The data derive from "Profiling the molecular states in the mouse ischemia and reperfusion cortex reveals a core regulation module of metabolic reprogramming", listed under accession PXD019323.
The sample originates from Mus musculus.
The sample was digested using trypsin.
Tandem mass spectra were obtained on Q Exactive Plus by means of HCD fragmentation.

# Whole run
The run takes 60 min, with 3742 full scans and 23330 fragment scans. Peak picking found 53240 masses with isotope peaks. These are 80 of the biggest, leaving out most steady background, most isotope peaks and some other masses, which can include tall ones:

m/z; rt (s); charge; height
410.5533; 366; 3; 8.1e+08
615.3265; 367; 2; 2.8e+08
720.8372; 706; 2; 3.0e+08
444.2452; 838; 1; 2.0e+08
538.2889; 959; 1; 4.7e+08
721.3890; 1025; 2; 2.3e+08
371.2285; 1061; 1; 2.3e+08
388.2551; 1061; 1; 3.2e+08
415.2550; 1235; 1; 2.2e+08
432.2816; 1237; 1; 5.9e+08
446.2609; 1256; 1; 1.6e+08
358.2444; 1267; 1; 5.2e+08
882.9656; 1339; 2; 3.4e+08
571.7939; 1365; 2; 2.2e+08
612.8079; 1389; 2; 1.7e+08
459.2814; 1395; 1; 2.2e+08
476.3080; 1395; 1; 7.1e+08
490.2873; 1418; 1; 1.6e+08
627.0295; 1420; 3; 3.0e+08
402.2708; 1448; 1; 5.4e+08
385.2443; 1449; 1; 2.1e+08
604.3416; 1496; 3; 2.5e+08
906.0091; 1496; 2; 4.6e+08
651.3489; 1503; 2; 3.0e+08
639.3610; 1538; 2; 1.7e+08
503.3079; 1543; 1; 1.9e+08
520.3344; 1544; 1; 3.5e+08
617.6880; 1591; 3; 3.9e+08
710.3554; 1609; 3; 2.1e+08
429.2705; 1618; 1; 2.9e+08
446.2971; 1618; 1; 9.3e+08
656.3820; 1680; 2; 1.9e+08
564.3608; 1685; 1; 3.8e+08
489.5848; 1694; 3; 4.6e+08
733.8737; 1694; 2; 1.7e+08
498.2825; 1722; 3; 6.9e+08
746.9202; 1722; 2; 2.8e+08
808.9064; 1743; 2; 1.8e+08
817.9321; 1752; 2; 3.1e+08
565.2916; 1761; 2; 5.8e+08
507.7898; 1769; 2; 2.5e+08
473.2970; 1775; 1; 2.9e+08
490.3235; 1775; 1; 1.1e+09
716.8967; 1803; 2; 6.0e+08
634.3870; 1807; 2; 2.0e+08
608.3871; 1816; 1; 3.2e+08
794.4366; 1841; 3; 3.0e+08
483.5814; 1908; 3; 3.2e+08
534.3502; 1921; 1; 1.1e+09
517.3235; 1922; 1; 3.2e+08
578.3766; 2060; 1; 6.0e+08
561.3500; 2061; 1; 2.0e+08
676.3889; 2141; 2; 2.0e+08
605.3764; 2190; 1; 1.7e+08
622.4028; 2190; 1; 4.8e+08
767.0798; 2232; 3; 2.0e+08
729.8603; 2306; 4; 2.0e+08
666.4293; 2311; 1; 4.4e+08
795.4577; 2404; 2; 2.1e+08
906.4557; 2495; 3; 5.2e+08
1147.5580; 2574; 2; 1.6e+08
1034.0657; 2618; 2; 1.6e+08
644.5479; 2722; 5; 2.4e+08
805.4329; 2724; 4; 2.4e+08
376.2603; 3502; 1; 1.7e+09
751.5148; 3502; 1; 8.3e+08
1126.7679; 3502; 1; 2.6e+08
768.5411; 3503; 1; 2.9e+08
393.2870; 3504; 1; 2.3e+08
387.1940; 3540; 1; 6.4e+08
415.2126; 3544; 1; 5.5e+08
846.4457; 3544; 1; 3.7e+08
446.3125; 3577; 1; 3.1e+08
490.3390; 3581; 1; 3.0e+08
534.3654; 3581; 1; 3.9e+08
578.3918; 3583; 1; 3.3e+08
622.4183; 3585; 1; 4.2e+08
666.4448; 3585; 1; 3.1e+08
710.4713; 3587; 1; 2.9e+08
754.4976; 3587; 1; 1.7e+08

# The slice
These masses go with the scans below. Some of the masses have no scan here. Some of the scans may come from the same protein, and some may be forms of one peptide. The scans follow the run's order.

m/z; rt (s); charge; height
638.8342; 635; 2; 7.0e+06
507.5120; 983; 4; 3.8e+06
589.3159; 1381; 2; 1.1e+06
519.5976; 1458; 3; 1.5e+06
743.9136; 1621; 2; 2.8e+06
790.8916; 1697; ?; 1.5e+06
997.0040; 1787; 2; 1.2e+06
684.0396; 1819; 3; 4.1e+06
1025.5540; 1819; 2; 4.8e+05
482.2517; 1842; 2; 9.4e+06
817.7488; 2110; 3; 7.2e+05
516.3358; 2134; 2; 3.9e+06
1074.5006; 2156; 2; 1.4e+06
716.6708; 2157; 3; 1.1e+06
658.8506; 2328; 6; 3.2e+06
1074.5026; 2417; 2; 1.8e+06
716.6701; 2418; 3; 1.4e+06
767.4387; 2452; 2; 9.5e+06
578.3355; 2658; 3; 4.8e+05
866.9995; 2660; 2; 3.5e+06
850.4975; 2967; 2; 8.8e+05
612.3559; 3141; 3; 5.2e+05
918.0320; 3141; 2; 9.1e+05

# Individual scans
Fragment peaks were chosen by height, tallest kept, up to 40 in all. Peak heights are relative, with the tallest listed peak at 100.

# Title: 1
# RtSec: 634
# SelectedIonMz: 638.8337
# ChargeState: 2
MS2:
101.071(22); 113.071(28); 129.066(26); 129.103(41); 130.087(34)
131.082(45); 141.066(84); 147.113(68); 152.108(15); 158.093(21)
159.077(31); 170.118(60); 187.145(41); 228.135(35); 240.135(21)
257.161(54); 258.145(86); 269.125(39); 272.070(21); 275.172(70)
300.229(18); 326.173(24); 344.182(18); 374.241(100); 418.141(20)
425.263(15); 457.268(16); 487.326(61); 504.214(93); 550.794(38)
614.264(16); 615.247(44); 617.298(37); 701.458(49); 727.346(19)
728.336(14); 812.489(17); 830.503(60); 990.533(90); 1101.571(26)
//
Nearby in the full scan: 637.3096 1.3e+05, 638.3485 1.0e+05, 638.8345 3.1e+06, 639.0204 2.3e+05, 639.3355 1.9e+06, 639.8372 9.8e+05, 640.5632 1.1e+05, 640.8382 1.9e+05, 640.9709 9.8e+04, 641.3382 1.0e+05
Putative peptide: GTQC[Carbamidomethyl]EK[hydroxyisobutyryl]IVQK 0.90
Matched peaks: 374.241 = y3; 504.214 = int. C[Carbamidomethyl]EK[hydroxyisobutyryl]; 990.533 = y7; 258.145 = y2-NH3; 141.066 = b2-H2O; 275.172 = y2; 147.113 = y1; 487.326 = y4; 830.503 = y6; 257.161 = y2-H2O; 701.458 = y5; 131.082 = a2; 129.103 = y1-H2O; 269.125 = b3-H2O; 550.794 = y8-H2O++; 617.298 = int. C[Carbamidomethyl]EK[hydroxyisobutyryl]I; 228.135 = int. VQ; 130.087 = y1-NH3; 159.077 = b2; 1101.571 = y8-NH3; 326.173 = int. EK[hydroxyisobutyryl]-H2O; 101.071 = Q immonium; 418.141 = int. QC[Carbamidomethyl]E; 344.182 = int. EK[hydroxyisobutyryl]; 812.489 = y6-H2O; 457.268 = int. EK[hydroxyisobutyryl]I

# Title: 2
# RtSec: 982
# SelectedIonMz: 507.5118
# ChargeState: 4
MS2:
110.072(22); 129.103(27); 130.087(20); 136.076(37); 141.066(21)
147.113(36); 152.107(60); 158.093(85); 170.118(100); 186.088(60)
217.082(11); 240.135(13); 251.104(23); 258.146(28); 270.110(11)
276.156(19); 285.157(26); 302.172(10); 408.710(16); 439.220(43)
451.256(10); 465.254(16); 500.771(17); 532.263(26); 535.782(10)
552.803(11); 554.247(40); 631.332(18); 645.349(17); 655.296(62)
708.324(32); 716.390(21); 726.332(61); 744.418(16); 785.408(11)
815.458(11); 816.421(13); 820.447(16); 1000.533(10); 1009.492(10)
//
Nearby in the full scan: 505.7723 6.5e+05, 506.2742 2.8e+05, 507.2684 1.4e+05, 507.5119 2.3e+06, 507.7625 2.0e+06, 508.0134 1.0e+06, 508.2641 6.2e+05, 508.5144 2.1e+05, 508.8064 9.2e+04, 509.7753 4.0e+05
Putative peptide: no peptide assigned

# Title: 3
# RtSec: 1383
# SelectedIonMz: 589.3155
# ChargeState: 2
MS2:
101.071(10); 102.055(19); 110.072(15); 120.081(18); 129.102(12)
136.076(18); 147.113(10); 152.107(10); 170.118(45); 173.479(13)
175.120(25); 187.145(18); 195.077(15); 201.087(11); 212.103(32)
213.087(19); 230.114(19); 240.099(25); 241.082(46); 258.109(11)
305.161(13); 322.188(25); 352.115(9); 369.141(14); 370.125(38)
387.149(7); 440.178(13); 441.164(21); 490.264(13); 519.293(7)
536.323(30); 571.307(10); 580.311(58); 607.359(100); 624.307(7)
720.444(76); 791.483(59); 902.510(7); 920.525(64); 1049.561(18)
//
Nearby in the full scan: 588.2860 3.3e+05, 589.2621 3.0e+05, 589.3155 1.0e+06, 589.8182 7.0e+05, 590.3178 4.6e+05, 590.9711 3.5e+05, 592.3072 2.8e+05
Putative peptide: QEEALAK[hydroxyisobutyryl]FR 0.90
Matched peaks: 607.359 = y4; 720.444 = y5; 920.525 = y7; 791.483 = y6; 580.311 = precursor-H2O++; 241.082 = b2-NH3; 370.125 = b3-NH3; 536.323 = y3; 175.120 = y1; 240.099 = b2-H2O; 322.188 = y2; 441.164 = b4-NH3; 102.055 = E immonium; 230.114 = a2; 120.081 = F immonium; 1049.561 = y8; 369.141 = b3-H2O; 440.178 = b4-H2O; 305.161 = y2-NH3; 201.087 = int. EA; 258.109 = b2; 101.071 = a1; 519.293 = y3-NH3; 902.510 = y7-H2O; 387.149 = b3; 624.307 = b6-H2O

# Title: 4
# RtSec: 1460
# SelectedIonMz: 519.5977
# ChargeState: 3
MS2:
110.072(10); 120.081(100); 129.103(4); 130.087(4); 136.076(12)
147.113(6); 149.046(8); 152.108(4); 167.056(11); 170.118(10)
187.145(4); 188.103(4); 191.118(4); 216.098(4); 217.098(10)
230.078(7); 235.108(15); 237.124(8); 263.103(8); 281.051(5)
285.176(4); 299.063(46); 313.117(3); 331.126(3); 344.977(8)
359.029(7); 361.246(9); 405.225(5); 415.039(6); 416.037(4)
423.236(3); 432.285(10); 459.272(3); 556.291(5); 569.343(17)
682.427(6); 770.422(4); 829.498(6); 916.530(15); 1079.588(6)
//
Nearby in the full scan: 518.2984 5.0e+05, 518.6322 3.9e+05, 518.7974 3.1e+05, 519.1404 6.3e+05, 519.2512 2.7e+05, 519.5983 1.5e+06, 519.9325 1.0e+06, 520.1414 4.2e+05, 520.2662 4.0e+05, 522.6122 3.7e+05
Putative peptide: FDNTYSFIHAK[hydroxyisobutyryl]K 0.90
Matched peaks: 120.081 = F immonium; 569.343 = y4; 235.108 = a2; 916.530 = y7; 136.076 = Y immonium; 110.072 = H immonium; 432.285 = y3; 361.246 = y2; 263.103 = b2; 230.078 = int. DN; 829.498 = y6; 1079.588 = y8; 682.427 = y5; 147.113 = y1; 216.098 = int. NT; 129.103 = y1-H2O; 188.103 = int. NT-CO; 285.176 = y4++; 130.087 = y1-NH3; 313.117 = int. DNT-H2O; 331.126 = int. DNT; 423.236 = int. HAK[hydroxyisobutyryl]

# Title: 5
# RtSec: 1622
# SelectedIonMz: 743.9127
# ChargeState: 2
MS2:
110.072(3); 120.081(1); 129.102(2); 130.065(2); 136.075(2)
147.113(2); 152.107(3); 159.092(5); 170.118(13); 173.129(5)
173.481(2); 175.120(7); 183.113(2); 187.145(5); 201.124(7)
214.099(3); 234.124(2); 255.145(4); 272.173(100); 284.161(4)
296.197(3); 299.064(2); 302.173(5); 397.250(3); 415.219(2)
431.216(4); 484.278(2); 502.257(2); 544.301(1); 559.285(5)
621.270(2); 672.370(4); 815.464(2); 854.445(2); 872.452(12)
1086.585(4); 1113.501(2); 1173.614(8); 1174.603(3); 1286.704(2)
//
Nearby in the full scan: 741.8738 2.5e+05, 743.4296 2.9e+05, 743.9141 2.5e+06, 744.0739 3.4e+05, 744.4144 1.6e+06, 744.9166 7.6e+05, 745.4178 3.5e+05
Putative peptide: ISLSK[hydroxyisobutyryl]EAITADPR 0.90
Matched peaks: 272.173 = y2; 872.452 = y8; 1173.614 = y10; 175.120 = y1; 201.124 = b2; 559.285 = y5; 173.129 = a2; 302.173 = int. SK[hydroxyisobutyryl]; 255.145 = y2-NH3; 1086.585 = y9; 672.370 = y6; 431.216 = int. SK[hydroxyisobutyryl]E; 284.161 = int. SK[hydroxyisobutyryl]-H2O; 296.197 = b3-H2O; 183.113 = b2-H2O; 1286.704 = y11; 415.219 = int. K[hydroxyisobutyryl]EA; 854.445 = y8-H2O; 544.301 = int. LSK[hydroxyisobutyryl]E

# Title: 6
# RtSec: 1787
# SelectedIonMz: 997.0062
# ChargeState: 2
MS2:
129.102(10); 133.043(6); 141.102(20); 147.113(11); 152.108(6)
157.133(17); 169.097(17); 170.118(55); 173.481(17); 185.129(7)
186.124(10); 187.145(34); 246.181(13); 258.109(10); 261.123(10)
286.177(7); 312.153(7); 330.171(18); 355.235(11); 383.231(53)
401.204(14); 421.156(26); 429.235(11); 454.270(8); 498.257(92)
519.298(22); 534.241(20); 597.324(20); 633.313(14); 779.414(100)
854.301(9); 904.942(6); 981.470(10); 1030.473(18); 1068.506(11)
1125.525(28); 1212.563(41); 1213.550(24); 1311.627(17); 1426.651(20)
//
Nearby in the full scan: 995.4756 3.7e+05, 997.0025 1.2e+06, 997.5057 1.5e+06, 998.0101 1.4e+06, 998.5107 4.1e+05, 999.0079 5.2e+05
Putative peptide: ALPAK[hydroxyisobutyryl]DVSGSSDPYC[Carbamidomethyl]LVK 0.90
Matched peaks: 779.414 = y6; 498.257 = b10-NH3++; 383.231 = int. PAK[hydroxyisobutyryl]; 1212.563 = y11; 1125.525 = y10; 421.156 = int. PYC[Carbamidomethyl]; 519.298 = y4; 1426.651 = y13; 534.241 = int. PYC[Carbamidomethyl]L; 597.324 = int. PAK[hydroxyisobutyryl]DV; 141.102 = int. PA-CO; 169.097 = int. PA; 157.133 = a2; 401.204 = int. AK[hydroxyisobutyryl]D; 246.181 = y2; 1068.506 = y9; 147.113 = y1; 429.235 = int. K[hydroxyisobutyryl]DV; 129.102 = y1-H2O; 981.470 = y8; 261.123 = int. PY; 185.129 = b2; 286.177 = int. AK[hydroxyisobutyryl]; 133.043 = C(cam) immonium; 904.942 = y16++

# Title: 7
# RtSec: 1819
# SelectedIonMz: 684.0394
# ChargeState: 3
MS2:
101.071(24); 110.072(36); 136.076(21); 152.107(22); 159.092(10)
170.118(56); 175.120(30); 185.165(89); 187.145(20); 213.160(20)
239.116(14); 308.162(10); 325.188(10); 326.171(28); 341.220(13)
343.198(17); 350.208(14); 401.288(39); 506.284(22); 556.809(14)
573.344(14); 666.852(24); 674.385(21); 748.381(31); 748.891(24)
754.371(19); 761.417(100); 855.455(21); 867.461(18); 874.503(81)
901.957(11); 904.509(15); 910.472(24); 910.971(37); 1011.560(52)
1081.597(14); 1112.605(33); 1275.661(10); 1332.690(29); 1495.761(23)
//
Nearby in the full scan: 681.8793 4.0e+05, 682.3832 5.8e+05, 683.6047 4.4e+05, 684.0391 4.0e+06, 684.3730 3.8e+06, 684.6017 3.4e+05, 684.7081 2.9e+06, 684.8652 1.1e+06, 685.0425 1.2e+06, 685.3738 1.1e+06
Putative peptide: IVQK[hydroxyisobutyryl]YGYTHLSTGDLLR 0.90
Matched peaks: 761.417 = y7; 185.165 = a2; 874.503 = y8; 1011.560 = y9; 401.288 = y3; 910.971 = y15-NH3++; 110.072 = H immonium; 1112.605 = y10; 748.381 = y13++; 175.120 = y1; 1332.690 = y12; 666.852 = y12++; 101.071 = Q immonium; 910.472 = y15-H2O++; 1495.761 = y13; 506.284 = y9++; 674.385 = y6; 136.076 = Y immonium; 855.455 = y14++; 213.160 = b2; 343.198 = int. QK[hydroxyisobutyryl]; 239.116 = int. TH; 556.809 = y10++; 341.220 = b3

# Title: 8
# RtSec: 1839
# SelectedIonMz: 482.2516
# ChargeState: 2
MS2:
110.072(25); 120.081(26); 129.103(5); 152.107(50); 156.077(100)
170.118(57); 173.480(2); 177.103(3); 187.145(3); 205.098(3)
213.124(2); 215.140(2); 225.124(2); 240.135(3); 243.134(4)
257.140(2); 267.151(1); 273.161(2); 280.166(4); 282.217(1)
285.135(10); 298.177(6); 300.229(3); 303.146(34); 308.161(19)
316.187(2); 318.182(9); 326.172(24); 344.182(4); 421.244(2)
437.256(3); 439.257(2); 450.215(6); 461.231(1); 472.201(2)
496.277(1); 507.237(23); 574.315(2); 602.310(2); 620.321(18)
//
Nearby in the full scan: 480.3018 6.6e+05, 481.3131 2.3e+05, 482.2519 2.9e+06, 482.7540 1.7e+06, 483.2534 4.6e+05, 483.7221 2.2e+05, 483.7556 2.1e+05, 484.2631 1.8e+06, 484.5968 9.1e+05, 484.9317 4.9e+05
Putative peptide: EK[hydroxyisobutyryl]LGFFH 0.90
Matched peaks: 156.077 = y1; 303.146 = y2; 120.081 = F immonium; 110.072 = H immonium; 326.172 = b2-H2O; 507.237 = y4; 620.321 = y5; 285.135 = y2-H2O; 318.182 = int. LGF; 450.215 = y3; 344.182 = b2; 177.103 = int. GF-CO; 205.098 = int. GF; 316.187 = a2; 439.257 = b3-H2O; 496.277 = b4-H2O

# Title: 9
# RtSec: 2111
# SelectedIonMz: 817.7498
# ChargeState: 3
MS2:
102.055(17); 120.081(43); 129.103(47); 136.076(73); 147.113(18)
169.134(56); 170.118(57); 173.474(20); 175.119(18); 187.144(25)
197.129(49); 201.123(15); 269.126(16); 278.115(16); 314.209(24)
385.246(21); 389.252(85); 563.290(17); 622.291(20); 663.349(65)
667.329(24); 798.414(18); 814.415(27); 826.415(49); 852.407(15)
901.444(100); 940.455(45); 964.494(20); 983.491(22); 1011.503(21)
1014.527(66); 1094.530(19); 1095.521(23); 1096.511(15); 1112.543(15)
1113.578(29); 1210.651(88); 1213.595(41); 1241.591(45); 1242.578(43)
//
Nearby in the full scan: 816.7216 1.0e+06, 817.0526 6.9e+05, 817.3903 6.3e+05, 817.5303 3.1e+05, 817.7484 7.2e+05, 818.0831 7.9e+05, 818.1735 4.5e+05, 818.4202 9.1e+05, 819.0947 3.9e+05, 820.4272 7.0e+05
Putative peptide: RLETYYNATEPVISFYDK[hydroxyisobutyryl]R 0.90
Matched peaks: 901.444 = y6; 1210.651 = y9; 389.252 = y2; 136.076 = Y immonium; 1014.527 = y7; 663.349 = b5; 169.134 = int. PV-CO; 197.129 = int. PV; 826.415 = b6; 940.455 = b7; 1241.591 = b10; 120.081 = F immonium; 1213.595 = a10; 814.415 = y5; 1095.521 = b9-NH3; 1011.503 = b8; 1094.530 = b9-H2O; 175.119 = y1; 798.414 = a6; 102.055 = E immonium; 278.115 = int. YN; 201.123 = int. IS; 1112.543 = b9

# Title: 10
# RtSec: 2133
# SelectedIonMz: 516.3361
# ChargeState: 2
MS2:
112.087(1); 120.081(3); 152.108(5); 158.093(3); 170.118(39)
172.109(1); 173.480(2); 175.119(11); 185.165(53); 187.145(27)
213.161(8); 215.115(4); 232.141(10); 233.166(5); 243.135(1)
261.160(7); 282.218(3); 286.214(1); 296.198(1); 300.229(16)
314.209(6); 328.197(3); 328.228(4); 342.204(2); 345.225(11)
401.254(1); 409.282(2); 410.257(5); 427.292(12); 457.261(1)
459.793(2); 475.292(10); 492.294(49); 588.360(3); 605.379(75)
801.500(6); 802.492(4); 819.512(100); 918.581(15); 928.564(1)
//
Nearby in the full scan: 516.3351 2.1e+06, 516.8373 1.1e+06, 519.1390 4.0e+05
Putative peptide: LVK[hydroxyisobutyryl]LFLGR 0.90
Matched peaks: 819.512 = y6; 605.379 = y5; 185.165 = a2; 492.294 = y4; 918.581 = y7; 427.292 = b3; 345.225 = y3; 175.119 = y1; 475.292 = int. K[hydroxyisobutyryl]LF; 232.141 = y2; 213.161 = b2; 261.160 = int. LF; 314.209 = int. VK[hydroxyisobutyryl]; 410.257 = y6++; 233.166 = int. LF-CO; 215.115 = y2-NH3; 802.492 = y6-NH3; 328.197 = y3-NH3; 158.093 = y1-NH3; 120.081 = F immonium; 409.282 = b3-H2O; 459.793 = y7++; 112.087 = R-NH3 immonium; 286.214 = int. VK[hydroxyisobutyryl]-CO

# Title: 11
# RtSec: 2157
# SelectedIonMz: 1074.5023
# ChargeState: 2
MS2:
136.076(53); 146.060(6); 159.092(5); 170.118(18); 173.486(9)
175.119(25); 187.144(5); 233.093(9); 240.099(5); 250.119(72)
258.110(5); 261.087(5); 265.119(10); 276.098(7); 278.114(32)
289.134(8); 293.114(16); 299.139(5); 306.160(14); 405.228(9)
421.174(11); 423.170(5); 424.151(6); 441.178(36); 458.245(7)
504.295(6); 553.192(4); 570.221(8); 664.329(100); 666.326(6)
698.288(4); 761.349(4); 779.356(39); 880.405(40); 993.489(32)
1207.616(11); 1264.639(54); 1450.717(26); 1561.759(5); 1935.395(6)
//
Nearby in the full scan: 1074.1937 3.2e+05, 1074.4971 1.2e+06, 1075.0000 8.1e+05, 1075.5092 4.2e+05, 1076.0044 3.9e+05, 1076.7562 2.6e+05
Putative peptide: NYYEQWGK[hydroxyisobutyryl]LTDC[Carbamidomethyl]VVMR 0.90
Matched peaks: 664.329 = y5; 250.119 = a2; 1264.639 = y10; 136.076 = Y immonium; 880.405 = y7; 779.356 = y6; 441.178 = b3; 993.489 = y8; 278.114 = b2; 1450.717 = y11; 175.119 = y1; 293.114 = int. YE; 306.160 = y2; 1207.616 = y9; 421.174 = int. YEQ; 265.119 = int. YE-CO; 405.228 = y3; 289.134 = y2-NH3; 570.221 = b4; 504.295 = y4; 424.151 = b3-NH3; 159.092 = W immonium; 258.110 = int. EQ; 1561.759 = y12-NH3; 240.099 = int. EQ-H2O; 261.087 = b2-NH3; 423.170 = b3-H2O; 761.349 = y6-H2O; 553.192 = b4-NH3

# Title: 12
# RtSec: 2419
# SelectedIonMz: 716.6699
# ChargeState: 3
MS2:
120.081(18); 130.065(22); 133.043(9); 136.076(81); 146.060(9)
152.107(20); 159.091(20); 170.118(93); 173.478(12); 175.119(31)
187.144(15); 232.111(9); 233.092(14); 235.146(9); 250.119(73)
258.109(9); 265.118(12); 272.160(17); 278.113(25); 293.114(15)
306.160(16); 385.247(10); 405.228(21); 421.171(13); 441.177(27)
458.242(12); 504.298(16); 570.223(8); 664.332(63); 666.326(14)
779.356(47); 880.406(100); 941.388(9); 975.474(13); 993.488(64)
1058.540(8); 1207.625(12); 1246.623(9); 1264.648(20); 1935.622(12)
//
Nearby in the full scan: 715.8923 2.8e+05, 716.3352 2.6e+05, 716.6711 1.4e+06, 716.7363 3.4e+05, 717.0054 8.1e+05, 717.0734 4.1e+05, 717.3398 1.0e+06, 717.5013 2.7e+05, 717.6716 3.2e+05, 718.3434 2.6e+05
The same neutral mass as scan 11, at another charge, but 4 min later. Shared peaks include scan 11's y3, y4, y5, y6, y7, y8, y9 and y10.
Putative peptide: NYYEQWGK[hydroxyisobutyryl]LTDC[Carbamidomethyl]VVMR 0.90
Matched peaks: 880.406 = y7; 136.076 = Y immonium; 250.119 = a2; 993.488 = y8; 664.332 = y5; 779.356 = y6; 175.119 = y1; 441.177 = b3; 278.113 = b2; 405.228 = y3; 1264.648 = y10; 159.091 = W immonium; 272.160 = int. GK[hydroxyisobutyryl]; 504.298 = y4; 306.160 = y2; 293.114 = int. YE; 975.474 = y8-H2O; 421.171 = int. YEQ; 1207.625 = y9; 458.242 = int. WGK[hydroxyisobutyryl]; 265.118 = int. YE-CO; 385.247 = int. GK[hydroxyisobutyryl]L; 258.109 = int. EQ; 133.043 = C(cam) immonium; 1246.623 = y10-H2O; 941.388 = b7; 570.223 = b4

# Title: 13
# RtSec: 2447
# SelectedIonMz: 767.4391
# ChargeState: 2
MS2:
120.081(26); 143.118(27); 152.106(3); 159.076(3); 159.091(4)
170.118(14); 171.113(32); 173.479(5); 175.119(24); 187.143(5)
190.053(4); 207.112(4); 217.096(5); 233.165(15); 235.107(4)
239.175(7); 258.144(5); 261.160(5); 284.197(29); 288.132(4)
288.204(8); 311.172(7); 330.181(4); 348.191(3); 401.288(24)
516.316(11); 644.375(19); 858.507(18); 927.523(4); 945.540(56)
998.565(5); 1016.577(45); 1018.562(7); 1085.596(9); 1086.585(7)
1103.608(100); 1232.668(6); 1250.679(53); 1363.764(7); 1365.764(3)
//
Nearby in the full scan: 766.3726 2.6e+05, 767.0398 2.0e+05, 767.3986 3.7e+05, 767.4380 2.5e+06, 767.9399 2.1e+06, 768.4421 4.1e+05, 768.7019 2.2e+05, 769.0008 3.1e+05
Putative peptide: GLLFSASK[hydroxyisobutyryl]QDLLR 0.90
Matched peaks: 1103.608 = y9; 945.540 = y7; 1250.679 = y10; 1016.577 = y8; 171.113 = b2; 284.197 = b3; 143.118 = a2; 120.081 = F immonium; 401.288 = y3; 175.119 = y1; 644.375 = y5; 858.507 = y6; 233.165 = int. LF-CO; 516.316 = y4; 1085.596 = y9-H2O; 288.204 = y2; 1363.764 = y11; 1018.562 = b9; 1086.585 = y9-NH3; 1232.668 = y10-H2O; 261.160 = int. LF; 998.565 = y8-H2O; 217.096 = int. FS-H2O; 207.112 = int. FS-CO; 235.107 = int. FS; 927.523 = y7-H2O; 330.181 = int. LFS-H2O; 348.191 = int. LFS; 159.076 = int. SA

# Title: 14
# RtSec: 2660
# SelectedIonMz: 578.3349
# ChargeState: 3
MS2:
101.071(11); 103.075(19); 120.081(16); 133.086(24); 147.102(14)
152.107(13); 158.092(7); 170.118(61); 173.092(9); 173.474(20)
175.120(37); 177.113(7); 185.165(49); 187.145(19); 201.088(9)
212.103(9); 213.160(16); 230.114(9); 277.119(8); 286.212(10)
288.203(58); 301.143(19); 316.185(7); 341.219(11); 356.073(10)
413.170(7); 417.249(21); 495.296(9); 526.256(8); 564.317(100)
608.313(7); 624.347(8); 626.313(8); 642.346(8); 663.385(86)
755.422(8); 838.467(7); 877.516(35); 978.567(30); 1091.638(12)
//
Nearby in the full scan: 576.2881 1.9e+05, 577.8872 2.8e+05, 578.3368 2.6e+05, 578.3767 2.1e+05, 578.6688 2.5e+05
Putative peptide: LVQTAELTK[hydroxyisobutyryl]VFEIR 0.90
Matched peaks: 564.317 = y4; 663.385 = y5; 288.203 = y2; 185.165 = a2; 175.120 = y1; 877.516 = y6; 978.567 = y7; 417.249 = y3; 213.160 = b2; 120.081 = F immonium; 1091.638 = y8; 341.219 = b3; 101.071 = Q immonium; 230.114 = int. QT; 201.088 = int. AE; 495.296 = b5-H2O; 173.092 = int. TA; 212.103 = int. QT-H2O; 642.346 = b6; 755.422 = b7; 277.119 = int. FE; 838.467 = b8-H2O; 158.092 = y1-NH3; 316.185 = int. TK[hydroxyisobutyryl]

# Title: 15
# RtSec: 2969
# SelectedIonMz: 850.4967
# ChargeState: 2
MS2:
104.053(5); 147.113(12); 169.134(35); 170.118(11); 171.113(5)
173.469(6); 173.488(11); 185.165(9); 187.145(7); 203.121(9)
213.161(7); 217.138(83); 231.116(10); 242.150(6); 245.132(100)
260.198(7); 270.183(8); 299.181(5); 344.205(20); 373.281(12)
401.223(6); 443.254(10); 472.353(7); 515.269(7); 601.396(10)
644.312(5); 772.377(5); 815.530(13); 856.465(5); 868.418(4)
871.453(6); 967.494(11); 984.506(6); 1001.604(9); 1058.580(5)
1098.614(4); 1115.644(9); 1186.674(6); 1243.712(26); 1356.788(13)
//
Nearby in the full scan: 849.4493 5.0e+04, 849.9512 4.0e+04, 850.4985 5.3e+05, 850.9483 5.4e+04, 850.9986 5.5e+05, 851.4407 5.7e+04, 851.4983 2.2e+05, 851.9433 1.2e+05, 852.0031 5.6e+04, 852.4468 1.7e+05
Putative peptide: IMVLGANWK[hydroxyisobutyryl]EVLLK 0.90
Matched peaks: 245.132 = b2; 217.138 = a2; 1243.712 = y10; 344.205 = b3; 815.530 = y6; 1356.788 = y11; 147.113 = y1; 373.281 = y3; 443.254 = int. K[hydroxyisobutyryl]EV; 601.396 = y5; 231.116 = int. MV; 185.165 = int. VL-CO; 1115.644 = y8; 1001.604 = y7; 203.121 = int. MV-CO; 270.183 = int. VLG; 213.161 = int. VL; 260.198 = y2; 472.353 = y4; 1186.674 = y9; 401.223 = int. MVLG; 242.150 = int. LGA; 171.113 = int. LG; 104.053 = M immonium; 1098.614 = y8-NH3

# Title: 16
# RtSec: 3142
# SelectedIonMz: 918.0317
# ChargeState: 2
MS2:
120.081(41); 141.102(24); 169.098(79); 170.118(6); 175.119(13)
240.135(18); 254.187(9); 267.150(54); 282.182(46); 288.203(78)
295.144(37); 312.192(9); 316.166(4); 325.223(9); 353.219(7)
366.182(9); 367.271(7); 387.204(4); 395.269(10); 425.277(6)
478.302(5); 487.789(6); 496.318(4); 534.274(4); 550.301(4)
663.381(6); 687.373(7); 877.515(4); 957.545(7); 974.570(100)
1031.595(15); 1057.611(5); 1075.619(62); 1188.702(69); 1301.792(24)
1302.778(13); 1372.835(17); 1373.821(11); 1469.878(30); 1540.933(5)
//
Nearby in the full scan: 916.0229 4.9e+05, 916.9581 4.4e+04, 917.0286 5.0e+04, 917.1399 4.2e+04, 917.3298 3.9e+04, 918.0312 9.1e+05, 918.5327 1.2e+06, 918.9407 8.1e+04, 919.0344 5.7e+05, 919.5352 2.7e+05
Putative peptide: FFAPAILTPK[hydroxyisobutyryl]LFDLR 0.90
Matched peaks: 974.570 = y7; 169.098 = int. AP; 288.203 = y2; 1188.702 = y9; 1075.619 = y8; 267.150 = a2; 282.182 = int. PAI; 120.081 = F immonium; 295.144 = b2; 1469.878 = y12; 1301.792 = y10; 141.102 = int. AP-CO; 240.135 = int. APA; 1372.835 = y11; 175.119 = y1; 395.269 = int. PAIL; 366.182 = b3; 312.192 = int. PK[hydroxyisobutyryl]; 957.545 = y7-NH3; 353.219 = int. APAI; 687.373 = int. PK[hydroxyisobutyryl]LFD; 663.381 = y5; 425.277 = int. PK[hydroxyisobutyryl]L; 487.789 = y7++; 1057.611 = y8-H2O; 316.166 = int. FAP; 534.274 = b5; 550.301 = y4; 387.204 = int. FAPA; 496.318 = int. PAILT; 877.515 = y6

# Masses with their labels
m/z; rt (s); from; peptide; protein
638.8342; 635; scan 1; GTQC[Carbamidomethyl]EK[hydroxyisobutyryl]IVQK; Ak1
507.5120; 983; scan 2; unknown; -
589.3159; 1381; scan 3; QEEALAK[hydroxyisobutyryl]FR; Sec14l2
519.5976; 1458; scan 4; FDNTYSFIHAK[hydroxyisobutyryl]K; Sec14l2
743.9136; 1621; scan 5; ISLSK[hydroxyisobutyryl]EAITADPR; Rasal1
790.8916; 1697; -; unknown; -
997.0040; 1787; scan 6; ALPAK[hydroxyisobutyryl]DVSGSSDPYC[Carbamidomethyl]LVK; Rasal1
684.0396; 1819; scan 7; IVQK[hydroxyisobutyryl]YGYTHLSTGDLLR; Ak1
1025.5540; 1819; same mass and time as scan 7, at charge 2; IVQK[hydroxyisobutyryl]YGYTHLSTGDLLR; Ak1
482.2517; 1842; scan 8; EK[hydroxyisobutyryl]LGFFH; Gmfb
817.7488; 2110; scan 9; RLETYYNATEPVISFYDK[hydroxyisobutyryl]R; Ak1
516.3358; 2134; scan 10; LVK[hydroxyisobutyryl]LFLGR; Rasal1
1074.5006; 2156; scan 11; NYYEQWGK[hydroxyisobutyryl]LTDC[Carbamidomethyl]VVMR; Hnrnpa2b1
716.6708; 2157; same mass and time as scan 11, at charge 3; NYYEQWGK[hydroxyisobutyryl]LTDC[Carbamidomethyl]VVMR; Hnrnpa2b1
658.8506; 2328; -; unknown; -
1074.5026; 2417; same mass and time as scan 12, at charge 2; NYYEQWGK[hydroxyisobutyryl]LTDC[Carbamidomethyl]VVMR; Hnrnpa2b1
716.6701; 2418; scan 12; NYYEQWGK[hydroxyisobutyryl]LTDC[Carbamidomethyl]VVMR; Hnrnpa2b1
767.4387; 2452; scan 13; GLLFSASK[hydroxyisobutyryl]QDLLR; Sec14l2
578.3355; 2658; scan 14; LVQTAELTK[hydroxyisobutyryl]VFEIR; Gmfb (or a close relative)
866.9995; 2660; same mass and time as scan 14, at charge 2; LVQTAELTK[hydroxyisobutyryl]VFEIR; Gmfb (or a close relative)
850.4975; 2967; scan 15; IMVLGANWK[hydroxyisobutyryl]EVLLK; Sec14l2
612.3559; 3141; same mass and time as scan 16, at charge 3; FFAPAILTPK[hydroxyisobutyryl]LFDLR; Rasal1
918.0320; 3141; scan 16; FFAPAILTPK[hydroxyisobutyryl]LFDLR; Rasal1

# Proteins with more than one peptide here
- Scans 1, 7 and 9: 3 peptides of Adenylate kinase isoenzyme 1 (Ak1, Q9R0Y5). These scans cover residues 22-44 and 149-167 of its 194 residues.
- Scans 3, 4, 13 and 15: 4 peptides of SEC14-like protein 2 (Sec14l2, Q99J08). These scans cover residues 12-20, 110-122, 217-230 and 365-376 of its 403 residues.
- Scans 5, 6, 10 and 16: 4 peptides of RasGAP-activating-like protein 1 (Rasal1, Q9Z268). These scans cover residues 16-33, 87-99, 308-315 and 472-486 of its 799 residues.
- Scans 8 and 14: 2 peptides of Glia maturation factor beta (Gmfb, Q9CQI3). These scans cover residues 111-124 and 136-142 of its 142 residues. 1 of the peptides could also come from a close relative.